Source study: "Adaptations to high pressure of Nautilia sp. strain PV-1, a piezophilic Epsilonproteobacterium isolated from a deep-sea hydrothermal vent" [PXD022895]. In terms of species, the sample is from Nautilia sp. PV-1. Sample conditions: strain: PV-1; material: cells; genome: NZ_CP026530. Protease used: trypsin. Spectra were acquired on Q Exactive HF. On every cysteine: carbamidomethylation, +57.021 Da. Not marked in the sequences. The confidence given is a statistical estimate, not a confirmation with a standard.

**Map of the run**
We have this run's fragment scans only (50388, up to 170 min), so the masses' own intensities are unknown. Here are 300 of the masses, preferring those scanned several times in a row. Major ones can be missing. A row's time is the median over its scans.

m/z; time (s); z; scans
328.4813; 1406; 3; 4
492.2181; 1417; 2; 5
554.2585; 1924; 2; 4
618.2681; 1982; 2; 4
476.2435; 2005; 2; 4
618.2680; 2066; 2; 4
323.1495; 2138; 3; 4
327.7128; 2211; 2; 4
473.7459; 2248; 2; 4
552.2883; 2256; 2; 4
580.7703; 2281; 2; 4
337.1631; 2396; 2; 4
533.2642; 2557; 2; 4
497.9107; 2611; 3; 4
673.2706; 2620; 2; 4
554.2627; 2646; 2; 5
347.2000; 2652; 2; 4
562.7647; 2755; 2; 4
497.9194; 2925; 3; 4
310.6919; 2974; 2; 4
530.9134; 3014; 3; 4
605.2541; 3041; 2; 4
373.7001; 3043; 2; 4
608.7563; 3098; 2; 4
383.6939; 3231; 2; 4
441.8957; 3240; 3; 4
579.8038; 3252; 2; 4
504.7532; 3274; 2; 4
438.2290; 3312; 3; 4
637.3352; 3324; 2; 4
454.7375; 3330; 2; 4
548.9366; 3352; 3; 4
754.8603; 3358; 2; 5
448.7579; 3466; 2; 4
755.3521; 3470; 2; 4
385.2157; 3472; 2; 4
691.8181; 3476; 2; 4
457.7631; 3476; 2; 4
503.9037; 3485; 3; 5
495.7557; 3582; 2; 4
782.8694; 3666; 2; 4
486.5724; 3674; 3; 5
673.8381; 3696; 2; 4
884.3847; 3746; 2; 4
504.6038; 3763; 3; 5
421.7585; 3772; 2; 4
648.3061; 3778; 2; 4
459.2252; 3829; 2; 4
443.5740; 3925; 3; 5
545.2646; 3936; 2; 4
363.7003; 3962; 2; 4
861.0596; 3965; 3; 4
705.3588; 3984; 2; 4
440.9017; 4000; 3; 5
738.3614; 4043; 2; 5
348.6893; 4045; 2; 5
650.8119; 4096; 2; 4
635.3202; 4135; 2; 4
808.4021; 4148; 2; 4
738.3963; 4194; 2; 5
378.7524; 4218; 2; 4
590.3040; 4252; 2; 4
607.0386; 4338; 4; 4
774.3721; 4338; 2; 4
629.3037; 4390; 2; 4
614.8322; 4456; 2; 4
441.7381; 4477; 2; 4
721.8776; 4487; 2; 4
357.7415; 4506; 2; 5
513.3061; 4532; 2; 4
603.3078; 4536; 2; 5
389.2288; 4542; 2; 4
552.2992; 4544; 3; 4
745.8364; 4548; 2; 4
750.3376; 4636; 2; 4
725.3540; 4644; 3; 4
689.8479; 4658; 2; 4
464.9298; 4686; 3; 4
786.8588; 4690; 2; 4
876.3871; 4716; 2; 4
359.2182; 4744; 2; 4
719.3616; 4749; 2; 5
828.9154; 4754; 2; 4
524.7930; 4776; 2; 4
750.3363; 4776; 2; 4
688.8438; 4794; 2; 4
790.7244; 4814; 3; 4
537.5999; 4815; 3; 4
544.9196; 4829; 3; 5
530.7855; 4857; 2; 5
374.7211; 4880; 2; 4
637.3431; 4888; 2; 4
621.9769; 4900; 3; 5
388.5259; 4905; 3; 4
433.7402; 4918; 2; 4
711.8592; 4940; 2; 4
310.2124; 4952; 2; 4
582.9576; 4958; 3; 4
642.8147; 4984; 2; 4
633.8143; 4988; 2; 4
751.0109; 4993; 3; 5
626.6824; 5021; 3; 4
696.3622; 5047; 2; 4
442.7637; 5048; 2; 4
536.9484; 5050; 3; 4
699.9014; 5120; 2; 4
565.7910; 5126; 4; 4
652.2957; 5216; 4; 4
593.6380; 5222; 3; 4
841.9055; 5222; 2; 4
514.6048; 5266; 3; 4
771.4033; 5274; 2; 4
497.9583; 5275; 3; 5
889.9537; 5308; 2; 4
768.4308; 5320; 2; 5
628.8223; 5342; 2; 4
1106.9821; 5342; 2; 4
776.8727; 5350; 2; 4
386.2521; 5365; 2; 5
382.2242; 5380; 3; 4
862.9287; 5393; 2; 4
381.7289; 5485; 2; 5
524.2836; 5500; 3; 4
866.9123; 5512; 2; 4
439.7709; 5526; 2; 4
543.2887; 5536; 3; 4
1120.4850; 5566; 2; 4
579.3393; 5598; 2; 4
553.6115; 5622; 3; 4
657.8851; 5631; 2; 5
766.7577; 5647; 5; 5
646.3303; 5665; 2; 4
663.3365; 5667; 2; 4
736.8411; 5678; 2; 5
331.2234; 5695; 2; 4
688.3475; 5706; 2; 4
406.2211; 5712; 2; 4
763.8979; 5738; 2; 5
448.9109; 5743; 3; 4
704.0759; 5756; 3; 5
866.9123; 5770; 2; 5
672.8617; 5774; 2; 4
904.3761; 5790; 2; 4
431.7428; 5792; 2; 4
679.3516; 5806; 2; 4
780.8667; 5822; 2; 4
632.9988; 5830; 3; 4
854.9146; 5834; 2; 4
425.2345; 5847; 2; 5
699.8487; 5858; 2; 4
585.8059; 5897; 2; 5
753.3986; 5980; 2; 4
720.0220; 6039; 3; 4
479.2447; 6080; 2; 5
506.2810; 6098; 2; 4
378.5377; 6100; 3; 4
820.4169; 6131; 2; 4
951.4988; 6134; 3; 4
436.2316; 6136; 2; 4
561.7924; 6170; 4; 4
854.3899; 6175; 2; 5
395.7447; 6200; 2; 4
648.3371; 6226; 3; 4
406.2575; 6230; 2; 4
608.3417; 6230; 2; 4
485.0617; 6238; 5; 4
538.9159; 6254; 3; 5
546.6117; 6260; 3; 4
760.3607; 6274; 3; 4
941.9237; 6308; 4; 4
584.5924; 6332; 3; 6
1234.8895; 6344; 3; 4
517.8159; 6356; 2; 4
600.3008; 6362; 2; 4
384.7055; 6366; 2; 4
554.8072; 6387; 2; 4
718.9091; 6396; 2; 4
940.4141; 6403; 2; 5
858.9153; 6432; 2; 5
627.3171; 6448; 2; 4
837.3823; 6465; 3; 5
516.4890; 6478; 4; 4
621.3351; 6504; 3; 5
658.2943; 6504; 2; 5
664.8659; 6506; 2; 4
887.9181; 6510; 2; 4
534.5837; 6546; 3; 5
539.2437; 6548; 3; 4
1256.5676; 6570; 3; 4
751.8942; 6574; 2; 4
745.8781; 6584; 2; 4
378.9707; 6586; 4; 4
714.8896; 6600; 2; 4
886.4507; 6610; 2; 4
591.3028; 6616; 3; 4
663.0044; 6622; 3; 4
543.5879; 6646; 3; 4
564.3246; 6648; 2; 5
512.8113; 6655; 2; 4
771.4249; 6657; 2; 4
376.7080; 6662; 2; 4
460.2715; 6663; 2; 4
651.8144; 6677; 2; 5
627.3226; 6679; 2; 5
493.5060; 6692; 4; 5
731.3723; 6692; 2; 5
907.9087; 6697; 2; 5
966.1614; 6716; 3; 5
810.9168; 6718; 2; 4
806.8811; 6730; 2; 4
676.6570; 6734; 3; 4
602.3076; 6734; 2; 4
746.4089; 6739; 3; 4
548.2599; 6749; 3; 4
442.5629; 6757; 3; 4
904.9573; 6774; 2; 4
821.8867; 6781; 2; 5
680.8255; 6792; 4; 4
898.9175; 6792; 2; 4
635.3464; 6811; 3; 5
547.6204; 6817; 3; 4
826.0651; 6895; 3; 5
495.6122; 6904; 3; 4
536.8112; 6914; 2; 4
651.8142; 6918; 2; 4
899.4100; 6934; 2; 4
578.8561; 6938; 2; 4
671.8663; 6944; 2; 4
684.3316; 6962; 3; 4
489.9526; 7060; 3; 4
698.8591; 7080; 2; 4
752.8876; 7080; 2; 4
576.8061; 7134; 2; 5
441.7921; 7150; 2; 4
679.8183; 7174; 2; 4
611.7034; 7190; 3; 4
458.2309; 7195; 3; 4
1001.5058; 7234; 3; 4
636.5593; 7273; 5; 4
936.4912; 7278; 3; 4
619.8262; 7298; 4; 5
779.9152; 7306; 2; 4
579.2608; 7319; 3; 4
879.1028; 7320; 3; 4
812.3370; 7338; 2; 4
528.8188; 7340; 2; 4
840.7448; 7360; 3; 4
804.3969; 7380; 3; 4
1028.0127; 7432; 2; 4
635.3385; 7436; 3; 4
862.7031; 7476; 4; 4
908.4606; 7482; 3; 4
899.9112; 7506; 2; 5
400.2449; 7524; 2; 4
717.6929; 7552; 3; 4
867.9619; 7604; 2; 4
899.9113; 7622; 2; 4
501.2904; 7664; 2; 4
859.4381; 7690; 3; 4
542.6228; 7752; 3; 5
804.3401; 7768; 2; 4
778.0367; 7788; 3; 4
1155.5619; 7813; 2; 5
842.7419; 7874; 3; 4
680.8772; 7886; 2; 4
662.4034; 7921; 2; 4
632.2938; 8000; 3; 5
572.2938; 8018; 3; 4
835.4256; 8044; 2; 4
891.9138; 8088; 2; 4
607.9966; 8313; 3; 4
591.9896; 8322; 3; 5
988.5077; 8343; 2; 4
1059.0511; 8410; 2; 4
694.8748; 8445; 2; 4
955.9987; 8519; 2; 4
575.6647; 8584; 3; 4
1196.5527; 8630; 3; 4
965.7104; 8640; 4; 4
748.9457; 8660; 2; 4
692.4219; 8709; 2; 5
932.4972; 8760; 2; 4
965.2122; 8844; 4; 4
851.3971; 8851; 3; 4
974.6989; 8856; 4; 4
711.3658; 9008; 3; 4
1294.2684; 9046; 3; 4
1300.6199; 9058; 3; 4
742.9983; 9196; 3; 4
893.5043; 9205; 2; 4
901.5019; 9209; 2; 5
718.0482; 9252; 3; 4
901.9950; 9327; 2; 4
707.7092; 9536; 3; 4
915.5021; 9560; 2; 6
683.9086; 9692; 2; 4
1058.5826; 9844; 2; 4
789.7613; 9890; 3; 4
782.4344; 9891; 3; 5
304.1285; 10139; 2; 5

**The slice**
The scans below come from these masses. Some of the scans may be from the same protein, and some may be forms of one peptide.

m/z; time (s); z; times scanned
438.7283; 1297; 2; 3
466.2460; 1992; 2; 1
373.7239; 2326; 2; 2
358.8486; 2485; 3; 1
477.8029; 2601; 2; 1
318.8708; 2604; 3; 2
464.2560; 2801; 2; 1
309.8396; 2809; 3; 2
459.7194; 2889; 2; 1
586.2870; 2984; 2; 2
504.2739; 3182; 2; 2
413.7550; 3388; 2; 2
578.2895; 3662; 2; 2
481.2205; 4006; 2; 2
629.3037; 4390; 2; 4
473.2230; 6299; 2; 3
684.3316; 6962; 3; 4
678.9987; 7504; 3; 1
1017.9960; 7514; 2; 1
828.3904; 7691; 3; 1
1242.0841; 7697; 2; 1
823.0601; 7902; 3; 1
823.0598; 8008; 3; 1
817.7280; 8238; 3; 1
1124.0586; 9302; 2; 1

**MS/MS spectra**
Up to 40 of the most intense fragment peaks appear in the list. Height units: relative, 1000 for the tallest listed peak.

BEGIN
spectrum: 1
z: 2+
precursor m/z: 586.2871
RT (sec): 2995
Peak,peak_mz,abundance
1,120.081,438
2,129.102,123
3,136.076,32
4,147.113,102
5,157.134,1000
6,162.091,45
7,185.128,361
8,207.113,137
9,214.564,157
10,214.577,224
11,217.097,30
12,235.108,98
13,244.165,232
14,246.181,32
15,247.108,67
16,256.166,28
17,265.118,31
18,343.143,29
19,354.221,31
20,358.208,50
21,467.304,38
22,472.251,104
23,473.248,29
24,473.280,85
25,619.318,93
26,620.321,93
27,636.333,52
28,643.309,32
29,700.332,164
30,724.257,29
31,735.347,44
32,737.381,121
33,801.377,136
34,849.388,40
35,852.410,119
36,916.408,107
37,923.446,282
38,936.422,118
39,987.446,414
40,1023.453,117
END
Proposed peptides:
#1 AIADTGSM[+15.9949]YVK, 0.99
Source protein: DUF505 domain-containing protein (NAMH_1115, B9LA53, Nautilia profundicola)
Marked peaks:
- 147.11: y1+
- 246.18: y2+
- 643.31: y5+
- 700.33: y6+
- 801.38: y7+
- 916.41: y8+
- 987.45: y9+
- 185.13: b2+
- 256.17: b3+
- 129.10: y1-H2O+
- 636.33: y6-CH4SO+
- 737.38: y7-CH4SO+
- 852.41: y8-CH4SO+
- 923.45: y9-CH4SO+
- 157.13: a2+
- 136.08: immonium Y

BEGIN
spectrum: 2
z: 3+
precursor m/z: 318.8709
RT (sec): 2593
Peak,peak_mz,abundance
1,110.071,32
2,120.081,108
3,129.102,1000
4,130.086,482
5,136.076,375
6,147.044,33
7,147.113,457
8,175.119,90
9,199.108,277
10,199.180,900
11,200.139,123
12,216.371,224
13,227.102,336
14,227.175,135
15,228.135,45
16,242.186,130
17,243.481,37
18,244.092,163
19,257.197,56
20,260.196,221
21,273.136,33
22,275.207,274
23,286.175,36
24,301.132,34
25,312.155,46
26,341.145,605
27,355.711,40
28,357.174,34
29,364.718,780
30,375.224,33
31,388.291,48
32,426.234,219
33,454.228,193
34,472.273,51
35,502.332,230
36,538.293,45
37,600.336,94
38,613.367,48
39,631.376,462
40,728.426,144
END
Proposed peptides:
#1 ILPENIKK, 0.99
Source protein: DUF505 domain-containing protein (NAMH_1115, B9LA53, Nautilia profundicola)
Marked peaks:
- 147.11: y1+
- 275.21: y2+
- 388.29: y3+
- 502.33: y4+
- 631.38: y5+
- 728.43: y6+
- 364.72: y6++
- 243.48: y6+++
- 227.18: b2+
- 129.10: y1-H2O+
- 130.09: y1-NH3+
- 257.20: y2-H2O+
- 613.37: y5-H2O+
- 355.71: y6-H2O++
- 199.18: a2+
- 199.11: int PE-CO
- 200.14: int NI-CO
- 227.10: int PE
- 228.14: int NI
- 242.19: int IK
- 244.09: int EN
- 341.15: int PEN
- 357.17: int ENI
- 454.23: int LPEN

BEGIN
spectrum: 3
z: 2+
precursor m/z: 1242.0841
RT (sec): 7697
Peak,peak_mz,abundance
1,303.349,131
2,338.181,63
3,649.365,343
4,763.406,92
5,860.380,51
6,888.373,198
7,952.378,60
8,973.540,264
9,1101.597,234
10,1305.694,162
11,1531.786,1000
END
Proposed peptides:
#1 LM[+15.9949]DDAM[+15.9949]SGVPEGFGAPINPTIYR, 0.90
Source protein: DUF505 domain-containing protein (NAMH_1115, B9LA53, Nautilia profundicola)
Marked peaks:
- 338.18: y2+
- 649.37: y5+
- 763.41: y6+
- 973.54: y8+
- 1101.60: y10+
- 1305.69: y12+
- 1531.79: y14+
- 952.38: b9+
- 888.37: b9-CH4SO+

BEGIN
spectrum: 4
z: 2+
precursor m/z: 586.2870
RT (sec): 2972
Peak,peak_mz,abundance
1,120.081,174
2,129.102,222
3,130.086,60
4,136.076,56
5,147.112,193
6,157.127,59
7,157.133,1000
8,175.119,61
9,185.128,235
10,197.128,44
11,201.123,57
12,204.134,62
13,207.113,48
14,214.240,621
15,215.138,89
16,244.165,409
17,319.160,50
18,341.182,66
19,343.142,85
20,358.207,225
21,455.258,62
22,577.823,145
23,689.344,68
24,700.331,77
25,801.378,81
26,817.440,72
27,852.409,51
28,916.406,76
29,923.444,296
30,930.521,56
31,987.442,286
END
Same precursor as scan 1 and at about the same time. Shared peaks include scan 1's b2+, y1+, y6+, y7+, y8+ and y9+.
Proposed peptides:
#1 AIADTGSM[+15.9949]YVK, 0.99
Source protein: DUF505 domain-containing protein (NAMH_1115, B9LA53, Nautilia profundicola)
Marked peaks:
- 147.11: y1+
- 700.33: y6+
- 801.38: y7+
- 916.41: y8+
- 987.44: y9+
- 185.13: b2+
- 129.10: y1-H2O+
- 130.09: y1-NH3+
- 852.41: y8-CH4SO+
- 923.44: y9-CH4SO+
- 157.13: a2+
- 136.08: immonium Y

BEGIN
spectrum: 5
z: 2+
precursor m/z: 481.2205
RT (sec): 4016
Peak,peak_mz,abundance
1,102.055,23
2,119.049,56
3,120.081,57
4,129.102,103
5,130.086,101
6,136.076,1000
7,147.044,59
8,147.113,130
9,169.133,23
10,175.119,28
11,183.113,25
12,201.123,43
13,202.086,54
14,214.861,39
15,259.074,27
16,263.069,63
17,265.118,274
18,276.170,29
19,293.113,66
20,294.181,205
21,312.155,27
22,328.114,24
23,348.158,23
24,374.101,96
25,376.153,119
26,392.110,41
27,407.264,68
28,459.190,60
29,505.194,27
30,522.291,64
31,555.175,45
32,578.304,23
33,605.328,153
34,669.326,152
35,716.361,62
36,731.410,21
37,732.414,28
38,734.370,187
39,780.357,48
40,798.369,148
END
Proposed peptides:
#1 YEM[+15.9949]DIFK, 0.99
Source protein: DUF505 domain-containing protein (NAMH_1115, B9LA53, Nautilia profundicola)
Marked peaks:
- 147.11: y1+
- 294.18: y2+
- 407.26: y3+
- 522.29: y4+
- 669.33: y5+
- 798.37: y6+
- 293.11: b2+
- 555.18: b4+
- 129.10: y1-H2O+
- 130.09: y1-NH3+
- 276.17: y2-H2O+
- 605.33: y5-CH4SO+
- 734.37: y6-CH4SO+
- 780.36: y6-H2O+
- 376.15: b3-CH4SO+
- 265.12: a2+
- 263.07: int M[+15.9949]D
- 374.10: int EM[+15.9949]D-H2O
- 392.11: int EM[+15.9949]D
- 505.19: int EM[+15.9949]DI
- 102.06: immonium E
- 120.08: immonium F
- 136.08: immonium Y

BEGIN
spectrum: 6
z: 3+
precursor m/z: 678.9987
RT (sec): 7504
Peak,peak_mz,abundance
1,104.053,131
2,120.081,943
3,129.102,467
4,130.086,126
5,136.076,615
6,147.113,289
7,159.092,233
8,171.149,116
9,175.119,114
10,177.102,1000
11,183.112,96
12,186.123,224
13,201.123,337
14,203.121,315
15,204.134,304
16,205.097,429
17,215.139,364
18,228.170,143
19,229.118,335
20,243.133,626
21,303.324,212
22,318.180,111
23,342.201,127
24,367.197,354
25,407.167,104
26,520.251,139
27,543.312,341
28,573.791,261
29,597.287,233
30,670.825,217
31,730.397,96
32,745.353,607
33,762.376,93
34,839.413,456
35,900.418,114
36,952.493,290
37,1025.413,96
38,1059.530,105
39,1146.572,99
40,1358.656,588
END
Proposed peptides:
#1 GFLEVMPDGHIVE[+14.0157]TEYGK, 0.85
Source protein: DUF505 domain-containing protein (NAMH_1115, B9LA53, Nautilia profundicola)
Marked peaks:
- 147.11: y1+
- 204.13: y2+
- 367.20: y3+
- 597.29: y5+
- 839.41: y7+
- 952.49: y8+
- 1146.57: y10+
- 573.79: y10++
- 1358.66: y12+
- 745.35: y13++
- 205.10: b2+
- 318.18: b3+
- 129.10: y1-H2O+
- 130.09: y1-NH3+
- 186.12: y2-H2O+
- 670.83: y12-H2O++
- 177.10: a2+
- 201.12: int EV-CO
- 215.14: int LE-CO
- 229.12: int EV
- 243.13: int LE
- 342.20: int LEV
- 407.17: int PDGH
- 520.25: int PDGHI
- 104.05: immonium M
- 120.08: immonium F
- 136.08: immonium Y

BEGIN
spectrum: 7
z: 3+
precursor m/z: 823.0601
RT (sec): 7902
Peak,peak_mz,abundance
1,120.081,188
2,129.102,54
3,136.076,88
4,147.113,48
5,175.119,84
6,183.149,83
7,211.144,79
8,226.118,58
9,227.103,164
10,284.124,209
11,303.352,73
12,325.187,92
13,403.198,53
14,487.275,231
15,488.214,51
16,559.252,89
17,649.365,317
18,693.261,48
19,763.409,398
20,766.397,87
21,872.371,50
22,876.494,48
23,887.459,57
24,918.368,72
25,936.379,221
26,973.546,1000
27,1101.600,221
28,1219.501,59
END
Proposed peptides:
#1 LMDDAM[+15.9949]SGVPEGFGAPINPTIYR, 0.45
#2 LM[+15.9949]DDAMSGVPEGFGAPINPTIYR, 0.45
Source protein: DUF505 domain-containing protein (NAMH_1115, B9LA53, Nautilia profundicola)
Marked peaks (first sequence):
- 175.12: y1+
- 649.37: y5+
- 325.19: y5++
- 763.41: y6+
- 876.49: y7+
- 973.55: y8+
- 487.28: y8++
- 1101.60: y10+
- 766.40: y14++
- 693.26: b6+
- 936.38: b9+
- 1219.50: b12+
- 918.37: b9-H2O+
- 183.15: int PI-CO
- 211.14: int PI
- 226.12: int GAP
- 227.10: int PE
- 284.12: int PEG
- 488.21: int PEGFG
- 559.25: int PEGFGA
- 120.08: immonium F
- 136.08: immonium Y

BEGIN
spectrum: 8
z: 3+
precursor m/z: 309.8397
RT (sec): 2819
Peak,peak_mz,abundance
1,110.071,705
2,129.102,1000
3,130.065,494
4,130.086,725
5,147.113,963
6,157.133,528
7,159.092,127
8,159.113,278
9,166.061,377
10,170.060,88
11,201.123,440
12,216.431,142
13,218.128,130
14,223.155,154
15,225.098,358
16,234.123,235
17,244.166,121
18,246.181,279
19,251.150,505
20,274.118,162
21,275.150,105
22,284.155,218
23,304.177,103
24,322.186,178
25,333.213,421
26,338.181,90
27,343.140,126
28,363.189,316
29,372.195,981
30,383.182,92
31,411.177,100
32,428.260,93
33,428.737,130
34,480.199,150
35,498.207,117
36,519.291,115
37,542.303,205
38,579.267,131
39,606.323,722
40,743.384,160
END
Proposed peptides:
#1 AIHSWSVK, 0.99
Source protein: DUF505 domain-containing protein (NAMH_1115, B9LA53, Nautilia profundicola)
Marked peaks:
- 147.11: y1+
- 246.18: y2+
- 333.21: y3+
- 519.29: y4+
- 606.32: y5+
- 743.38: y6+
- 372.20: y6++
- 428.74: y7++
- 322.19: b3+
- 129.10: y1-H2O+
- 130.09: y1-NH3+
- 363.19: y6-H2O++
- 304.18: b3-H2O+
- 157.13: a2+
- 223.16: int IH-CO
- 225.10: int HS
- 251.15: int IH
- 274.12: int SW
- 338.18: int IHS
- 411.18: int HSW
- 498.21: int HSWS
- 110.07: immonium H
- 159.09: immonium W

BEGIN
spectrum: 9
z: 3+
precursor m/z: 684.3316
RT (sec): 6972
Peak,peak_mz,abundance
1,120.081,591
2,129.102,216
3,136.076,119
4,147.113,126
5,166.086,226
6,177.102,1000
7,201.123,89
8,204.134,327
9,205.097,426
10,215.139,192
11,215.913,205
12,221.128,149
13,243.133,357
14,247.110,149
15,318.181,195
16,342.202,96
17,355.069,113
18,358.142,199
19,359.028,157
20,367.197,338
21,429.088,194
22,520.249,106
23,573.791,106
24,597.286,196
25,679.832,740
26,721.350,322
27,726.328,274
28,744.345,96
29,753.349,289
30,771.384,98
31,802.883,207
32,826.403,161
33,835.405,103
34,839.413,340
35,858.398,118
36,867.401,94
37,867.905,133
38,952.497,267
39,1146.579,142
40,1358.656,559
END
Proposed peptides:
#1 GFLEVM[+15.9949]PDGHIVE[+14.0157]TEYGK, 0.30
Source protein: DUF505 domain-containing protein (NAMH_1115, B9LA53, Nautilia profundicola), if the peptide is right
Marked peaks:
- 147.11: y1+
- 204.13: y2+
- 367.20: y3+
- 597.29: y5+
- 839.41: y7+
- 952.50: y8+
- 1146.58: y10+
- 573.79: y10++
- 1358.66: y12+
- 679.83: y12++
- 753.35: y13++
- 802.88: y14++
- 867.40: y15++
- 205.10: b2+
- 318.18: b3+
- 129.10: y1-H2O+
- 721.35: y13-CH4SO++
- 744.35: y13-H2O++
- 835.41: y15-CH4SO++
- 858.40: y15-H2O++
- 177.10: a2+
- 215.14: int LE-CO
- 243.13: int LE
- 247.11: int VM[+15.9949]
- 342.20: int LEV
- 520.25: int PDGHI
- 120.08: immonium F
- 136.08: immonium Y
- 867.91: y15++ isotope

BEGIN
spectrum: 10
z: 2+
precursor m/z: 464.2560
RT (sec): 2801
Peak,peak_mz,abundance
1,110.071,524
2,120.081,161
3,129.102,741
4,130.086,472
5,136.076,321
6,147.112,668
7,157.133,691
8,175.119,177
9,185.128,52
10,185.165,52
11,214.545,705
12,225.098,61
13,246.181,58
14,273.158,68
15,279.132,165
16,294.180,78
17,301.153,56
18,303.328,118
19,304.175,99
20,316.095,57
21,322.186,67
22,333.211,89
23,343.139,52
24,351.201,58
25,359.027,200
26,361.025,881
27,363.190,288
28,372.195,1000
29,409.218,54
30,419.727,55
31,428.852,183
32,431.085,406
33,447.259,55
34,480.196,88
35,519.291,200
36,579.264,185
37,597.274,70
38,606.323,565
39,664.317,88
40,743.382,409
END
Same neutral mass as scan 8, at another charge and at about the same time. The peaks in common include that scan's b3+, y1+, y2+, y3+, y4+, y5+, y6+ and y6++.
Proposed peptides:
#1 AIHSWSVK, 0.99
Source protein: DUF505 domain-containing protein (NAMH_1115, B9LA53, Nautilia profundicola)
Marked peaks:
- 147.11: y1+
- 246.18: y2+
- 333.21: y3+
- 519.29: y4+
- 606.32: y5+
- 743.38: y6+
- 372.20: y6++
- 185.13: b2+
- 322.19: b3+
- 409.22: b4+
- 129.10: y1-H2O+
- 130.09: y1-NH3+
- 363.19: y6-H2O++
- 419.73: y7-H2O++
- 304.18: b3-H2O+
- 664.32: b6-H2O+
- 157.13: a2+
- 225.10: int HS
- 110.07: immonium H

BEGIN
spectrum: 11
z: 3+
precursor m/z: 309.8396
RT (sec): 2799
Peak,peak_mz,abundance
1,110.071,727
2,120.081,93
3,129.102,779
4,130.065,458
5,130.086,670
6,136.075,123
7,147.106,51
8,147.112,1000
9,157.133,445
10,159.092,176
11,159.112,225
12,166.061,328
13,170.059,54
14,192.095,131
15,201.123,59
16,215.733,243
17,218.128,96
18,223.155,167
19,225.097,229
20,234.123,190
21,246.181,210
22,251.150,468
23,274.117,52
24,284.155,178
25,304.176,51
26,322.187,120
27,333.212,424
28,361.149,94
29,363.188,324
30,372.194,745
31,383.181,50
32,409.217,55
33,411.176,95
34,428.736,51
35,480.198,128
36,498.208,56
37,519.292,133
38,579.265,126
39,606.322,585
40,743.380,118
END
The same precursor as scan 8 and at about the same time. The peaks in common include scan 8's y1+, y2+, y3+, y4+, y5+, y6+, y6++ and y7++.
Proposed peptides:
#1 AIHSWSVK, 0.99
Source protein: DUF505 domain-containing protein (NAMH_1115, B9LA53, Nautilia profundicola)
Marked peaks:
- 147.11: y1+
- 246.18: y2+
- 333.21: y3+
- 519.29: y4+
- 606.32: y5+
- 743.38: y6+
- 372.19: y6++
- 428.74: y7++
- 322.19: b3+
- 409.22: b4+
- 129.10: y1-H2O+
- 130.09: y1-NH3+
- 363.19: y6-H2O++
- 304.18: b3-H2O+
- 157.13: a2+
- 223.16: int IH-CO
- 225.10: int HS
- 251.15: int IH
- 274.12: int SW
- 361.15: int SWS
- 411.18: int HSW
- 498.21: int HSWS
- 110.07: immonium H
- 159.09: immonium W

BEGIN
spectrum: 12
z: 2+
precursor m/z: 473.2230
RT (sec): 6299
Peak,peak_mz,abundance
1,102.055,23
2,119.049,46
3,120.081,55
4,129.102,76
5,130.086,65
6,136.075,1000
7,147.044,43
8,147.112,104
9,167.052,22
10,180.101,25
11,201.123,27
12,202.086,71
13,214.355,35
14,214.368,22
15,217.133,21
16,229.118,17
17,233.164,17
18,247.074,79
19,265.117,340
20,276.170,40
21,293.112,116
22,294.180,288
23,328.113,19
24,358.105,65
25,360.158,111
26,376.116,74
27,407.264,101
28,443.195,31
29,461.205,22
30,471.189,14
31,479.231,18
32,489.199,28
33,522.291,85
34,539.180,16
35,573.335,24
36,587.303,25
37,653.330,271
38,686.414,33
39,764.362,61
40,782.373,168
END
Relative to scan 5, the neutral mass is about 16.00 Da lighter. Shared peaks include scan 5's b2+, y1+, y2+, y3+ and y4+. Moved by the same mass: that scan's b4+ to 539.18, y5+ to 653.33, y6+ to 782.37.
Proposed peptides:
#1 YEMDIFK, 0.99
Source protein: DUF505 domain-containing protein (NAMH_1115, B9LA53, Nautilia profundicola)
Marked peaks:
- 147.11: y1+
- 294.18: y2+
- 407.26: y3+
- 522.29: y4+
- 653.33: y5+
- 782.37: y6+
- 293.11: b2+
- 539.18: b4+
- 129.10: y1-H2O+
- 130.09: y1-NH3+
- 276.17: y2-H2O+
- 764.36: y6-H2O+
- 265.12: a2+
- 201.12: int DI-CO
- 229.12: int DI
- 247.07: int MD
- 358.11: int EMD-H2O
- 360.16: int MDI
- 376.12: int EMD
- 489.20: int EMDI
- 102.06: immonium E
- 120.08: immonium F
- 136.08: immonium Y

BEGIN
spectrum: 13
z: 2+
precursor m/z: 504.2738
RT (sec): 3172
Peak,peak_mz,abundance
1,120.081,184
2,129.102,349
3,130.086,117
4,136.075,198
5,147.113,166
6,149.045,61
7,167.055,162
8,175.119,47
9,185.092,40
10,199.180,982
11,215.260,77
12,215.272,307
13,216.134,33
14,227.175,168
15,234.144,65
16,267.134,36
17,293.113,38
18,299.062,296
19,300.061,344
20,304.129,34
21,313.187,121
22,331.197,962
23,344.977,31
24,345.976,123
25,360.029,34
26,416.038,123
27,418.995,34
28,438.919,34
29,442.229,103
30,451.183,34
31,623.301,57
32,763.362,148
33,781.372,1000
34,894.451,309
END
Proposed peptides:
#1 ILGTYEPSK, 0.99
Source protein: DUF505 domain-containing protein (NAMH_1115, B9LA53, Nautilia profundicola)
Marked peaks:
- 147.11: y1+
- 234.14: y2+
- 331.20: y3+
- 623.30: y5+
- 781.37: y7+
- 894.45: y8+
- 227.18: b2+
- 129.10: y1-H2O+
- 130.09: y1-NH3+
- 216.13: y2-H2O+
- 313.19: y3-H2O+
- 442.23: y4-H2O+
- 763.36: y7-H2O+
- 199.18: a2+
- 185.09: int PS
- 293.11: int YE
- 451.18: int GTYE
- 136.08: immonium Y

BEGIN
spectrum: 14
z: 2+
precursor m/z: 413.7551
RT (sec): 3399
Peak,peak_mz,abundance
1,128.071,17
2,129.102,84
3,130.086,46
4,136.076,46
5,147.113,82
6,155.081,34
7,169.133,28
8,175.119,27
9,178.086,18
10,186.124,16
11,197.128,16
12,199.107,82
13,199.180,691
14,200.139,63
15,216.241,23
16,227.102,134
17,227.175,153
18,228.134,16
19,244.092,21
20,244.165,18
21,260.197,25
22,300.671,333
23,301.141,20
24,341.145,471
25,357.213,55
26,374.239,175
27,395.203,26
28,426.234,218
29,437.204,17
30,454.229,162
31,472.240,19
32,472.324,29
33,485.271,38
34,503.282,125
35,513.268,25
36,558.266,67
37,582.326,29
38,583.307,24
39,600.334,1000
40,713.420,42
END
Relative to scan 2, the neutral mass is about 128.10 Da lighter. Shared peaks include that scan's b2+ and y1+. Shifted by that mass, divided by the ion's charge: scan 2's y3+ to 260.20 (y2+ here), y4+ to 374.24 (y3+ here), y5+ to 503.28 (y4+ here), y6+ to 600.33 (y5+ here), y6++ to 300.67 (y5++ here).
Proposed peptides:
#1 ILPENIK, 0.95
Source protein: DUF505 domain-containing protein (NAMH_1115, B9LA53, Nautilia profundicola)
Marked peaks:
- 147.11: y1+
- 260.20: y2+
- 374.24: y3+
- 503.28: y4+
- 600.33: y5+
- 300.67: y5++
- 713.42: y6+
- 357.21: y6++
- 227.18: b2+
- 129.10: y1-H2O+
- 130.09: y1-NH3+
- 485.27: y4-H2O+
- 582.33: y5-H2O+
- 583.31: y5-NH3+
- 199.18: a2+
- 199.11: int PE-CO
- 200.14: int NI-CO
- 227.10: int PE
- 228.13: int NI
- 244.09: int EN
- 341.15: int PEN
- 454.23: int LPEN

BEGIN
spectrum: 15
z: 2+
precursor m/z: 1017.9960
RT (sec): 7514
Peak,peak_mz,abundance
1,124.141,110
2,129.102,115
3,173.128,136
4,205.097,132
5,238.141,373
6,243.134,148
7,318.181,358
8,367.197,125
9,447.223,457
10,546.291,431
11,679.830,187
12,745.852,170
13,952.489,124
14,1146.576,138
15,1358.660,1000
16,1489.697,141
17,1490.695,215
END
Proposed peptides:
#1 GFLEVMPDGHIVE[+14.0157]TEYGK, 0.20
#2 GFLEVMPDGHIVETE[+14.0157]YGK, 0.20
Source protein: DUF505 domain-containing protein (NAMH_1115, B9LA53, Nautilia profundicola), if the peptide is right
Marked peaks (first sequence):
- 367.20: y3+
- 952.49: y8+
- 1146.58: y10+
- 1358.66: y12+
- 679.83: y12++
- 1489.70: y13+
- 205.10: b2+
- 318.18: b3+
- 447.22: b4+
- 546.29: b5+
- 129.10: y1-H2O+
- 243.13: int LE
- 1490.70: y13+ isotope

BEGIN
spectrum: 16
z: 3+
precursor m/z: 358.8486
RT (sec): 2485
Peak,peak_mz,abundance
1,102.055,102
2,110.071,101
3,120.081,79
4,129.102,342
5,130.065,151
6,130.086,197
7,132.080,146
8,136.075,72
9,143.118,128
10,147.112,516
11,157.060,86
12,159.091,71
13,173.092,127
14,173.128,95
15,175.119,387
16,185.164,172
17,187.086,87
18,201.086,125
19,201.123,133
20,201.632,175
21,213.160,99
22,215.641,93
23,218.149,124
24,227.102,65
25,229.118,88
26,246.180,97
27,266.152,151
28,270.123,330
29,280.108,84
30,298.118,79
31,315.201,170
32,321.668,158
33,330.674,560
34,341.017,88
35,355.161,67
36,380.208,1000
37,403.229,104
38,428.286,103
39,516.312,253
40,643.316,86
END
Proposed peptides:
#1 EWVEEARR, 0.90
Source protein: DUF505 domain-containing protein (NAMH_1115, B9LA53, Nautilia profundicola)
Marked peaks:
- 175.12: y1+
- 201.63: y3++
- 266.15: y4++
- 330.67: y5++
- 380.21: y6++
- 643.32: y5-NH3+
- 321.67: y5-H2O++
- 298.12: b2-H2O+
- 102.06: a1+
- 159.09: immonium W

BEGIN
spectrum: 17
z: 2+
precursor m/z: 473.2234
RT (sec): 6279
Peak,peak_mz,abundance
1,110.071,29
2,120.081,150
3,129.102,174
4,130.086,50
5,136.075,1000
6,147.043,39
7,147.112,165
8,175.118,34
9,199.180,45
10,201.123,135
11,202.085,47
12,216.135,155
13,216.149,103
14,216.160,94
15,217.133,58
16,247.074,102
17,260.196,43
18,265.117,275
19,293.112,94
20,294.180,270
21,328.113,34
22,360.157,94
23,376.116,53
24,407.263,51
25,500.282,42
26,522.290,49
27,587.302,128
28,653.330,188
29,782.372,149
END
Same precursor as scan 12 and at about the same time. Shared peaks include scan 12's b2+, y1+, y2+, y3+, y4+, y5+ and y6+.
Proposed peptides:
#1 YEMDIFK, 0.99
Source protein: DUF505 domain-containing protein (NAMH_1115, B9LA53, Nautilia profundicola)
Marked peaks:
- 147.11: y1+
- 294.18: y2+
- 407.26: y3+
- 522.29: y4+
- 653.33: y5+
- 782.37: y6+
- 293.11: b2+
- 129.10: y1-H2O+
- 130.09: y1-NH3+
- 265.12: a2+
- 247.07: int MD
- 360.16: int MDI
- 376.12: int EMD
- 120.08: immonium F
- 136.08: immonium Y

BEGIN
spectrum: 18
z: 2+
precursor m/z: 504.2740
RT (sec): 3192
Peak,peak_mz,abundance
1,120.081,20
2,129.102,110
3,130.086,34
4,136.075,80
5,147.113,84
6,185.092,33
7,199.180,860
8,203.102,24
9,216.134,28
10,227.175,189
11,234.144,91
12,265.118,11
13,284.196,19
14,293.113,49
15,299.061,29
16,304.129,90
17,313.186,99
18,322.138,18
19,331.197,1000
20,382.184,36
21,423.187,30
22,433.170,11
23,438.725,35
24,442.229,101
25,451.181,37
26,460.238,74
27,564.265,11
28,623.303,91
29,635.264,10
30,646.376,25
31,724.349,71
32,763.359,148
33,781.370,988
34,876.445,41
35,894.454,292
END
The same precursor as scan 13 and at about the same time. Shared peaks include scan 13's b2+, y1+, y2+, y3+, y5+, y7+ and y8+.
Proposed peptides:
#1 ILGTYEPSK, 0.99
Source protein: DUF505 domain-containing protein (NAMH_1115, B9LA53, Nautilia profundicola)
Marked peaks:
- 147.11: y1+
- 234.14: y2+
- 331.20: y3+
- 460.24: y4+
- 623.30: y5+
- 724.35: y6+
- 781.37: y7+
- 894.45: y8+
- 227.18: b2+
- 284.20: b3+
- 129.10: y1-H2O+
- 130.09: y1-NH3+
- 216.13: y2-H2O+
- 313.19: y3-H2O+
- 442.23: y4-H2O+
- 763.36: y7-H2O+
- 382.18: y7-H2O++
- 876.45: y8-H2O+
- 438.73: y8-H2O++
- 199.18: a2+
- 185.09: int PS
- 265.12: int TY
- 293.11: int YE
- 304.13: int GTY-H2O
- 322.14: int GTY
- 451.18: int GTYE
- 136.08: immonium Y

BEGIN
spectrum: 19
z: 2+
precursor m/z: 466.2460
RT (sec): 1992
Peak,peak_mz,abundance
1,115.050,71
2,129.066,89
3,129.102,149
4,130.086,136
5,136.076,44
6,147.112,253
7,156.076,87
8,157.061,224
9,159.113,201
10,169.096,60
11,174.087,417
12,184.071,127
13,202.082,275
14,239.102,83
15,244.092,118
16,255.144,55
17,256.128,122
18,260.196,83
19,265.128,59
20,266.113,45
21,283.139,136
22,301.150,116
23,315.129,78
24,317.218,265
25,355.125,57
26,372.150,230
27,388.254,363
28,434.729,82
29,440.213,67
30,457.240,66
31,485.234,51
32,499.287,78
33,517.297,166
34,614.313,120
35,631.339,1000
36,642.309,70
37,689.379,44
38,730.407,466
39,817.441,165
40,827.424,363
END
Proposed peptides:
#1 NSVNEAGIK, 0.99
Source protein: DUF505 domain-containing protein (NAMH_1115, B9LA53, Nautilia profundicola)
Marked peaks:
- 147.11: y1+
- 260.20: y2+
- 317.22: y3+
- 388.25: y4+
- 517.30: y5+
- 631.34: y6+
- 730.41: y7+
- 817.44: y8+
- 202.08: b2+
- 301.15: b3+
- 129.10: y1-H2O+
- 130.09: y1-NH3+
- 499.29: y5-H2O+
- 614.31: y6-NH3+
- 184.07: b2-H2O+
- 283.14: b3-H2O+
- 174.09: a2+
- 457.24: p-H2O++
- 129.07: int AG
- 244.09: int NE
- 315.13: int NEA
- 372.15: int NEAG

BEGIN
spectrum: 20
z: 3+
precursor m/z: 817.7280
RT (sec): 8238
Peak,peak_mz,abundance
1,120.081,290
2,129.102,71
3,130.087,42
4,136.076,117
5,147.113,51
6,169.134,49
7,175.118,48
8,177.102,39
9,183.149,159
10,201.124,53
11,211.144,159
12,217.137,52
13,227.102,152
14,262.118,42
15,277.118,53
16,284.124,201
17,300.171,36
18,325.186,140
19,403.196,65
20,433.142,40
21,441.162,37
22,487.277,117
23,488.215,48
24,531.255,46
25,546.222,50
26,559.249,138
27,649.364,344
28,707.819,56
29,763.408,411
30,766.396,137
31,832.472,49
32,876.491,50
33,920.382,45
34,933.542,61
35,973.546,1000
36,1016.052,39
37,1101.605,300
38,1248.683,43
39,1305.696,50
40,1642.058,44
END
Against scan 3, this peptide measures about 31.99 Da lighter. Recurring here: that scan's y5+, y6+, y8+, y10+ and y12+. Shifted by that mass: that scan's b9+ to 920.38.
Proposed peptides:
#1 LMDDAMSGVPEGFGAPINPTIYR, 0.90
Source protein: DUF505 domain-containing protein (NAMH_1115, B9LA53, Nautilia profundicola)
Marked peaks:
- 175.12: y1+
- 649.36: y5+
- 325.19: y5++
- 763.41: y6+
- 876.49: y7+
- 973.55: y8+
- 487.28: y8++
- 1101.61: y10+
- 1248.68: y11+
- 1305.70: y12+
- 766.40: y14++
- 546.22: b5+
- 920.38: b9+
- 217.14: a2+
- 183.15: int PI-CO
- 211.14: int PI
- 227.10: int PE
- 262.12: int GFG
- 284.12: int PEG
- 488.22: int PEGFG
- 559.25: int PEGFGA
- 120.08: immonium F
- 136.08: immonium Y

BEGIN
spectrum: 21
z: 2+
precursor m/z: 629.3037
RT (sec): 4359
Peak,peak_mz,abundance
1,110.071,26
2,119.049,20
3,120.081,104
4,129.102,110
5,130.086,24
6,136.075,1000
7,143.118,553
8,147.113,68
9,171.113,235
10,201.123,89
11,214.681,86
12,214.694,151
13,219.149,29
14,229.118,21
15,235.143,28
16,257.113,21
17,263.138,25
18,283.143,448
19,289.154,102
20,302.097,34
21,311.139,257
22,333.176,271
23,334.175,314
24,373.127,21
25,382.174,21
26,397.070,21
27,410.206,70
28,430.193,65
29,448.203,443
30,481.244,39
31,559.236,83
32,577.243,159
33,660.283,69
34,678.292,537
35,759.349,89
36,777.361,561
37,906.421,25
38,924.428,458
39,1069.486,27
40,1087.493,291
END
Proposed peptides:
#1 AVYFVTEDGEK, 0.99
Source protein: DUF505 domain-containing protein (NAMH_1115, B9LA53, Nautilia profundicola)
Marked peaks:
- 147.11: y1+
- 333.18: y3+
- 448.20: y4+
- 577.24: y5+
- 678.29: y6+
- 777.36: y7+
- 924.43: y8+
- 1087.49: y9+
- 171.11: b2+
- 334.18: b3+
- 481.24: b4+
- 129.10: y1-H2O+
- 130.09: y1-NH3+
- 430.19: y4-H2O+
- 559.24: y5-H2O+
- 660.28: y6-H2O+
- 759.35: y7-H2O+
- 906.42: y8-H2O+
- 1069.49: y9-H2O+
- 143.12: a2+
- 201.12: int VT
- 235.14: int VY-CO
- 263.14: int VY
- 283.14: int YF-CO
- 302.10: int EDG
- 311.14: int YF
- 410.21: int VYF
- 120.08: immonium F
- 136.08: immonium Y

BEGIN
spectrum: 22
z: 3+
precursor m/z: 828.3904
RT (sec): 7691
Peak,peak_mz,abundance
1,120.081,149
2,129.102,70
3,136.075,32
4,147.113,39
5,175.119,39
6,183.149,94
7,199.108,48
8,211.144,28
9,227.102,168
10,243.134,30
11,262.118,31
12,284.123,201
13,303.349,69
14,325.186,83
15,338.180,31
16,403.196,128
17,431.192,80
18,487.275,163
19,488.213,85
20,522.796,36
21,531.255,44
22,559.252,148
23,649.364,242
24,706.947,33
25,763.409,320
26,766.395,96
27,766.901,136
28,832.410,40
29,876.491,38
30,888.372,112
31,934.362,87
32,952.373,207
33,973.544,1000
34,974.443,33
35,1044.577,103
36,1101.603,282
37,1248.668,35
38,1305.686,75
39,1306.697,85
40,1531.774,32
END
Same neutral mass as scan 3, in a different charge state and at about the same time. Recurring here: that scan's b9+, y2+, y5+, y6+, y8+, y10+, y12+ and y14+.
Proposed peptides:
#1 LM[+15.9949]DDAM[+15.9949]SGVPEGFGAPINPTIYR, 0.99
Source protein: DUF505 domain-containing protein (NAMH_1115, B9LA53, Nautilia profundicola)
Marked peaks:
- 175.12: y1+
- 338.18: y2+
- 649.36: y5+
- 325.19: y5++
- 763.41: y6+
- 876.49: y7+
- 973.54: y8+
- 487.28: y8++
- 1044.58: y9+
- 522.80: y9++
- 1101.60: y10+
- 1248.67: y11+
- 1305.69: y12+
- 1531.77: y14+
- 766.40: y14++
- 952.37: b9+
- 888.37: b9-CH4SO+
- 934.36: b9-H2O+
- 183.15: int PI-CO
- 199.11: int PT
- 211.14: int PI
- 227.10: int PE
- 262.12: int GFG
- 284.12: int PEG
- 431.19: int PEGF
- 488.21: int PEGFG
- 559.25: int PEGFGA
- 120.08: immonium F
- 136.08: immonium Y
- 766.90: y14++ isotope
- 1306.70: y12+ isotope

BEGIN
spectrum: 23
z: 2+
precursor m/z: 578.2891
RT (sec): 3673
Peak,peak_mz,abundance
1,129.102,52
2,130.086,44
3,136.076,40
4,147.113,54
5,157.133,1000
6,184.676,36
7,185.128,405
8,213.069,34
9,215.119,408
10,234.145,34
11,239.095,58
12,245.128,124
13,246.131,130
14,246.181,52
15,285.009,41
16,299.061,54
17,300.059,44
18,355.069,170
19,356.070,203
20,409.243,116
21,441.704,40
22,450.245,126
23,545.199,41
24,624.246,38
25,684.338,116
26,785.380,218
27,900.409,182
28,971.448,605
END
Against scan 4, this peptide measures about 16.00 Da lighter. Recurring here: scan 4's b2+ and y1+. Moved by the same mass: scan 4's y6+ to 684.34, y7+ to 785.38, y8+ to 900.41, y9+ to 971.45.
Proposed peptides:
#1 AIADTGSMYVK, 0.99
Source protein: DUF505 domain-containing protein (NAMH_1115, B9LA53, Nautilia profundicola)
Marked peaks:
- 147.11: y1+
- 246.18: y2+
- 409.24: y3+
- 684.34: y6+
- 785.38: y7+
- 900.41: y8+
- 971.45: y9+
- 185.13: b2+
- 129.10: y1-H2O+
- 130.09: y1-NH3+
- 441.70: y8-H2O++
- 157.13: a2+
- 136.08: immonium Y

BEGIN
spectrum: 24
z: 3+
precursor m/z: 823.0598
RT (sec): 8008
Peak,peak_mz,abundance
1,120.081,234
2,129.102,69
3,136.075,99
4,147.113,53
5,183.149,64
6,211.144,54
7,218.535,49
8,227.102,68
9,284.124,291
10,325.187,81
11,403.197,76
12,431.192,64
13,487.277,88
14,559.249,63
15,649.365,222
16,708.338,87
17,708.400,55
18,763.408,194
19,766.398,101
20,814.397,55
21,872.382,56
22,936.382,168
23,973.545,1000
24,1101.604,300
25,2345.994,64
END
Proposed peptides:
#1 LMDDAM[+15.9949]SGVPEGFGAPINPTIYR, 0.30
#2 LM[+15.9949]DDAMSGVPEGFGAPINPTIYR, 0.30
Source protein: DUF505 domain-containing protein (NAMH_1115, B9LA53, Nautilia profundicola), if the peptide is right
Marked peaks (first sequence):
- 649.37: y5+
- 325.19: y5++
- 763.41: y6+
- 973.55: y8+
- 487.28: y8++
- 1101.60: y10+
- 766.40: y14++
- 936.38: b9+
- 872.38: b9-CH4SO+
- 183.15: int PI-CO
- 211.14: int PI
- 227.10: int PE
- 284.12: int PEG
- 431.19: int PEGF
- 559.25: int PEGFGA
- 120.08: immonium F
- 136.08: immonium Y

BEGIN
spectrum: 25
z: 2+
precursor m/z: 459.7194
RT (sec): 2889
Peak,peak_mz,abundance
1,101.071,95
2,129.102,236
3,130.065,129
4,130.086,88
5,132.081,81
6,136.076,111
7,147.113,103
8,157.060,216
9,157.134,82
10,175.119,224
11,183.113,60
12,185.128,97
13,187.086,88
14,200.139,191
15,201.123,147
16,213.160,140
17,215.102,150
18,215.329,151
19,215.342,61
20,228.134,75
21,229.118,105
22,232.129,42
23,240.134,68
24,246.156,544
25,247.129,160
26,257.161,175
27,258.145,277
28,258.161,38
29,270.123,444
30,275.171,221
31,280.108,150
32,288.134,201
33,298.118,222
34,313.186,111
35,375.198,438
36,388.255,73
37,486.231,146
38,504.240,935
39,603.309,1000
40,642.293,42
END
Proposed peptides:
#1 EWVEEAR, 0.99
Source protein: DUF505 domain-containing protein (NAMH_1115, B9LA53, Nautilia profundicola)
Marked peaks:
- 175.12: y1+
- 246.16: y2+
- 375.20: y3+
- 504.24: y4+
- 603.31: y5+
- 486.23: y4-H2O+
- 298.12: b2-H2O+
- 288.13: a2+
- 201.12: int VE-CO
- 229.12: int VE

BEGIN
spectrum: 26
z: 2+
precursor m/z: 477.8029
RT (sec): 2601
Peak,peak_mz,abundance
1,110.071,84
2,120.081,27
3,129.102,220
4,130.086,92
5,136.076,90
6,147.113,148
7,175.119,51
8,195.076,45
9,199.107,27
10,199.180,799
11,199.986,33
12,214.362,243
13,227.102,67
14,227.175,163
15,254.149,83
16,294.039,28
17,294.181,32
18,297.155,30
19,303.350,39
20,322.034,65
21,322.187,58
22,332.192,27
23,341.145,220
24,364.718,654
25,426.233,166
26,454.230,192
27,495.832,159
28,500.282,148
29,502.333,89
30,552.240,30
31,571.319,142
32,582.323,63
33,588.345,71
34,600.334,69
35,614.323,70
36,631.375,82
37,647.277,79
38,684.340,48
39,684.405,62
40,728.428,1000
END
The same neutral mass as scan 2, at another charge and at about the same time. Recurring here: that scan's b2+, y1+, y4+, y5+, y6+ and y6++.
Proposed peptides:
#1 ILPENIKK, 0.75
Source protein: DUF505 domain-containing protein (NAMH_1115, B9LA53, Nautilia profundicola), if the peptide is right
Marked peaks:
- 147.11: y1+
- 502.33: y4+
- 631.38: y5+
- 728.43: y6+
- 364.72: y6++
- 227.18: b2+
- 129.10: y1-H2O+
- 130.09: y1-NH3+
- 199.18: a2+
- 199.11: int PE-CO
- 227.10: int PE
- 341.15: int PEN
- 454.23: int LPEN
- 582.32: int PENIK

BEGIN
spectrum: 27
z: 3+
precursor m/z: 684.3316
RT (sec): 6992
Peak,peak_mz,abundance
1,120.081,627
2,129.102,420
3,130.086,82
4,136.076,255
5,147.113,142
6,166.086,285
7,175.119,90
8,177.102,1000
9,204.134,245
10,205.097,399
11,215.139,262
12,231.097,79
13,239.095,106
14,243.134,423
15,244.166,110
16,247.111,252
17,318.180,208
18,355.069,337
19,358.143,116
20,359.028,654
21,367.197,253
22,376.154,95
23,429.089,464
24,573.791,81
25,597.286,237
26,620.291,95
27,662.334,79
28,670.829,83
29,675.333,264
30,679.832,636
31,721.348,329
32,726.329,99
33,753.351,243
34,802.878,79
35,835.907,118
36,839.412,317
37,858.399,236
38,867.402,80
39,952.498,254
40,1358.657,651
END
Compared with scan 6, the neutral mass is about 16.00 Da heavier. Recurring here: scan 6's y1+, y2+, y3+, y5+, y7+, y8+, y10++ and y12+. Moved by the same mass, divided by the ion's charge: that scan's y13++ to 753.35.
Proposed peptides:
#1 GFLEVM[+15.9949]PDGHIVE[+14.0157]TEYGK, 0.60
Source protein: DUF505 domain-containing protein (NAMH_1115, B9LA53, Nautilia profundicola), if the peptide is right
Marked peaks:
- 147.11: y1+
- 204.13: y2+
- 367.20: y3+
- 597.29: y5+
- 839.41: y7+
- 952.50: y8+
- 573.79: y10++
- 1358.66: y12+
- 679.83: y12++
- 753.35: y13++
- 802.88: y14++
- 867.40: y15++
- 205.10: b2+
- 318.18: b3+
- 129.10: y1-H2O+
- 130.09: y1-NH3+
- 670.83: y12-H2O++
- 721.35: y13-CH4SO++
- 858.40: y15-H2O++
- 177.10: a2+
- 215.14: int LE-CO
- 231.10: int TE
- 243.13: int LE
- 247.11: int VM[+15.9949]
- 358.14: int EVM[+15.9949]-H2O
- 376.15: int EVM[+15.9949]
- 120.08: immonium F
- 136.08: immonium Y

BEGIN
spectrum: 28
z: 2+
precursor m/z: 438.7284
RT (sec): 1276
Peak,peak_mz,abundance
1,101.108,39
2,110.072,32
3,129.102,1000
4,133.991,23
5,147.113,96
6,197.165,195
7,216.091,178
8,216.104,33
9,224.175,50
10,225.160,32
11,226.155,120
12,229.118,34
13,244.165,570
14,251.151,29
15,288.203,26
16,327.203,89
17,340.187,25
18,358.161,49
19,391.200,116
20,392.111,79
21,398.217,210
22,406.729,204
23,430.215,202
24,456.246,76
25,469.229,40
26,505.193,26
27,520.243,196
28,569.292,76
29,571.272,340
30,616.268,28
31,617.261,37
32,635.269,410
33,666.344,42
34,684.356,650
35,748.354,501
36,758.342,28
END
Proposed peptides:
#1 KLDEM[+15.9949]PK, 0.99
Source protein: DUF505 domain-containing protein (NAMH_1115, B9LA53, Nautilia profundicola)
Marked peaks:
- 147.11: y1+
- 244.17: y2+
- 391.20: y3+
- 520.24: y4+
- 635.27: y5+
- 748.35: y6+
- 129.10: y1-H2O+
- 226.16: y2-H2O+
- 327.20: y3-CH4SO+
- 456.25: y4-CH4SO+
- 571.27: y5-CH4SO+
- 617.26: y5-H2O+
- 684.36: y6-CH4SO+
- 224.18: b2-H2O+
- 225.16: b2-NH3+
- 340.19: b3-NH3+
- 469.23: b4-NH3+
- 569.29: b5-CH4SO+
- 616.27: b5-NH3+
- 666.34: b6-CH4SO+
- 101.11: a1+
- 406.73: p-CH4SO++
- 430.22: p-NH3++
- 358.16: int LDE
- 392.11: int DEM[+15.9949]
- 505.19: int LDEM[+15.9949]

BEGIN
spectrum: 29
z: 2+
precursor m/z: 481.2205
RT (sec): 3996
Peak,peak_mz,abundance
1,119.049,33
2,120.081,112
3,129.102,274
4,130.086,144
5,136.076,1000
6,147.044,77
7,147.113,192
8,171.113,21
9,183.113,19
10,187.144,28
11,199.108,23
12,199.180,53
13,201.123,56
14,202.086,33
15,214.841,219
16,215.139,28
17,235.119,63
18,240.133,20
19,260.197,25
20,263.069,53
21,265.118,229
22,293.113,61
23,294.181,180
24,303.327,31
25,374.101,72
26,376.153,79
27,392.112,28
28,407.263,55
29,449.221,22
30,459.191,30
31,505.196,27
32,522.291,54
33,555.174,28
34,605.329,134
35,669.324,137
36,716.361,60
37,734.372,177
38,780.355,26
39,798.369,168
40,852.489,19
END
The same precursor as scan 5 and at about the same time. Shared peaks include scan 5's b2+, b4+, y1+, y2+, y3+, y4+, y5+ and y6+.
Proposed peptides:
#1 YEM[+15.9949]DIFK, 0.99
Source protein: DUF505 domain-containing protein (NAMH_1115, B9LA53, Nautilia profundicola)
Marked peaks:
- 147.11: y1+
- 294.18: y2+
- 407.26: y3+
- 522.29: y4+
- 669.32: y5+
- 798.37: y6+
- 293.11: b2+
- 555.17: b4+
- 129.10: y1-H2O+
- 130.09: y1-NH3+
- 605.33: y5-CH4SO+
- 734.37: y6-CH4SO+
- 780.36: y6-H2O+
- 265.12: a2+
- 449.22: p-CH4SO++
- 263.07: int M[+15.9949]D
- 374.10: int EM[+15.9949]D-H2O
- 376.15: int M[+15.9949]DI
- 392.11: int EM[+15.9949]D
- 505.20: int EM[+15.9949]DI
- 120.08: immonium F
- 136.08: immonium Y

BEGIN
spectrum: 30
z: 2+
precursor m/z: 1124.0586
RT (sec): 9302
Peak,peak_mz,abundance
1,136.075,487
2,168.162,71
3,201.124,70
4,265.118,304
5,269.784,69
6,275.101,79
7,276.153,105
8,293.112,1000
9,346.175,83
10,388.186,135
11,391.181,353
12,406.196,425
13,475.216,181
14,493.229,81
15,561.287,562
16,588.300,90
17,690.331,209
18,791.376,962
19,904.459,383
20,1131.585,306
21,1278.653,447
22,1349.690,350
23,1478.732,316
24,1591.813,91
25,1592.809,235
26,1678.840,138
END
Proposed peptides:
#1 EYLYTLEAFNLISEGIDEK, 0.90
Source protein: DUF505 domain-containing protein (NAMH_1115, B9LA53, Nautilia profundicola)
Marked peaks:
- 276.15: y2+
- 391.18: y3+
- 561.29: y5+
- 690.33: y6+
- 1678.84: y15+
- 293.11: b2+
- 406.20: b3+
- 275.10: b2-H2O+
- 388.19: b3-H2O+
- 265.12: a2+
- 201.12: int IS
- 136.08: immonium Y

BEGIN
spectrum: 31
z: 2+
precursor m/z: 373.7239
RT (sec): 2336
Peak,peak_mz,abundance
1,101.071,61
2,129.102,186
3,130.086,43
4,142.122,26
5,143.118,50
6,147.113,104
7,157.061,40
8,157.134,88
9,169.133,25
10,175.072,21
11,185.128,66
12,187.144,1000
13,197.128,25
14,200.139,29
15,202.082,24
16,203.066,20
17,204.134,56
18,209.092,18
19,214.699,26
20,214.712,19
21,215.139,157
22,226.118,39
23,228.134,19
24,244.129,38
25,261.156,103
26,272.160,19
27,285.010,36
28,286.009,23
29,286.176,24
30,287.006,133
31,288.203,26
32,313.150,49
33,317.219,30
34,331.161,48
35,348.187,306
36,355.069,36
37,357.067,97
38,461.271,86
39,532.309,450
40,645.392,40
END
Proposed peptides:
#1 TLAISNK, 0.99
Source protein: DUF505 domain-containing protein (NAMH_1115, B9LA53, Nautilia profundicola)
Marked peaks:
- 147.11: y1+
- 261.16: y2+
- 348.19: y3+
- 461.27: y4+
- 532.31: y5+
- 645.39: y6+
- 215.14: b2+
- 286.18: b3+
- 129.10: y1-H2O+
- 130.09: y1-NH3+
- 244.13: y2-NH3+
- 331.16: y3-NH3+
- 197.13: b2-H2O+
- 187.14: a2+
- 157.13: int LA-CO
- 185.13: int LA
- 202.08: int SN
- 272.16: int AIS

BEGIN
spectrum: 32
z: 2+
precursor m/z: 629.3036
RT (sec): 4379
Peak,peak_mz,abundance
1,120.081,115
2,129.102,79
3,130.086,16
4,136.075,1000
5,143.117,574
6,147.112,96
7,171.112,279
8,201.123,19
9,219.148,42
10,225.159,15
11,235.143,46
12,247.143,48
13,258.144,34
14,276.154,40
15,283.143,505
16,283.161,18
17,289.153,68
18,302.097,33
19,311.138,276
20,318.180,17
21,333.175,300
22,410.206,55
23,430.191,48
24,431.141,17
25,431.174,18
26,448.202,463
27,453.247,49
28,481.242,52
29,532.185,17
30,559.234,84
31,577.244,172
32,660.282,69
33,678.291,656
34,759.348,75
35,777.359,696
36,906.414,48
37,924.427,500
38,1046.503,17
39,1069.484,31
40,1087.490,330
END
Same precursor as scan 21 and at about the same time. Recurring here: that scan's y1+, y3+, y4+, y5+, y6+, y7+, y8+ and y9+.
Proposed peptides:
#1 AVYFVTEDGEK, 0.99
Source protein: DUF505 domain-containing protein (NAMH_1115, B9LA53, Nautilia profundicola)
Marked peaks:
- 147.11: y1+
- 276.15: y2+
- 333.18: y3+
- 448.20: y4+
- 577.24: y5+
- 678.29: y6+
- 777.36: y7+
- 924.43: y8+
- 1087.49: y9+
- 171.11: b2+
- 481.24: b4+
- 129.10: y1-H2O+
- 130.09: y1-NH3+
- 258.14: y2-H2O+
- 430.19: y4-H2O+
- 431.17: y4-NH3+
- 559.23: y5-H2O+
- 660.28: y6-H2O+
- 759.35: y7-H2O+
- 906.41: y8-H2O+
- 1069.48: y9-H2O+
- 143.12: a2+
- 453.25: a4+
- 201.12: int VT
- 219.15: int FV-CO
- 247.14: int FV
- 283.14: int YF-CO
- 302.10: int EDG
- 311.14: int YF
- 410.21: int VYF
- 431.14: int EDGE
- 120.08: immonium F
- 136.08: immonium Y

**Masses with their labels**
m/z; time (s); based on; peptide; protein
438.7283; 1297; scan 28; KLDEM[+15.9949]PK; DUF505 domain-containing protein (B9LA53)
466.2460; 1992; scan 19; NSVNEAGIK; DUF505 domain-containing protein (B9LA53)
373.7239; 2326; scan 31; TLAISNK; DUF505 domain-containing protein (B9LA53)
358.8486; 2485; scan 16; EWVEEARR; DUF505 domain-containing protein (B9LA53)
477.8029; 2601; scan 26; ILPENIKK (uncertain); DUF505 domain-containing protein (B9LA53), if the peptide is right
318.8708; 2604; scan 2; ILPENIKK; DUF505 domain-containing protein (B9LA53)
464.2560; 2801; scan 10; AIHSWSVK; DUF505 domain-containing protein (B9LA53)
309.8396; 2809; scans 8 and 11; AIHSWSVK; DUF505 domain-containing protein (B9LA53)
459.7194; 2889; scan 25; EWVEEAR; DUF505 domain-containing protein (B9LA53)
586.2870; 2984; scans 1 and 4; AIADTGSM[+15.9949]YVK; DUF505 domain-containing protein (B9LA53)
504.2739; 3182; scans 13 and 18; ILGTYEPSK; DUF505 domain-containing protein (B9LA53)
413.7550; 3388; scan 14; ILPENIK; DUF505 domain-containing protein (B9LA53)
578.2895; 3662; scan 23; AIADTGSMYVK; DUF505 domain-containing protein (B9LA53)
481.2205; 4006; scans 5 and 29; YEM[+15.9949]DIFK; DUF505 domain-containing protein (B9LA53)
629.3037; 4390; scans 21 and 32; AVYFVTEDGEK; DUF505 domain-containing protein (B9LA53)
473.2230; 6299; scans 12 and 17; YEMDIFK; DUF505 domain-containing protein (B9LA53)
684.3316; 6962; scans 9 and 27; GFLEVM[+15.9949]PDGHIVE[+14.0157]TEYGK (uncertain); DUF505 domain-containing protein (B9LA53), if the peptide is right
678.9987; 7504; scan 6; GFLEVMPDGHIVE[+14.0157]TEYGK; DUF505 domain-containing protein (B9LA53)
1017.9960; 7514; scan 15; GFLEVMPDGHIVE[+14.0157]TEYGK (only a guess); DUF505 domain-containing protein (B9LA53), if the peptide is right
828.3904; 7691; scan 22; LM[+15.9949]DDAM[+15.9949]SGVPEGFGAPINPTIYR; DUF505 domain-containing protein (B9LA53)
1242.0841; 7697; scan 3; LM[+15.9949]DDAM[+15.9949]SGVPEGFGAPINPTIYR; DUF505 domain-containing protein (B9LA53)
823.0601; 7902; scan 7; LMDDAM[+15.9949]SGVPEGFGAPINPTIYR (site uncertain); DUF505 domain-containing protein (B9LA53)
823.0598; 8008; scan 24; LMDDAM[+15.9949]SGVPEGFGAPINPTIYR (only a guess); DUF505 domain-containing protein (B9LA53), if the peptide is right
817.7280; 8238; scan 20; LMDDAMSGVPEGFGAPINPTIYR; DUF505 domain-containing protein (B9LA53)
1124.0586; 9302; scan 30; EYLYTLEAFNLISEGIDEK; DUF505 domain-containing protein (B9LA53)

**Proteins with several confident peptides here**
- Scans 1, 2, 3, 4, 5, 6, 7, 8, 10, 11, 12, 13, 14, 16, 17, 18, 19, 20, 21, 22, 23, 25, 28, 29, 30, 31 and 32: 15 peptides of DUF505 domain-containing protein (NAMH_1115, B9LA53, Nautilia profundicola). These scans cover residues 325-331, 358-376, 379-389, 400-414, 422-429, 432-440, 460-466, 501-541, 545-555, 561-568 and 596-604 of its 614 residues. Scans 9, 15, 24, 26 and 27 may belong here too.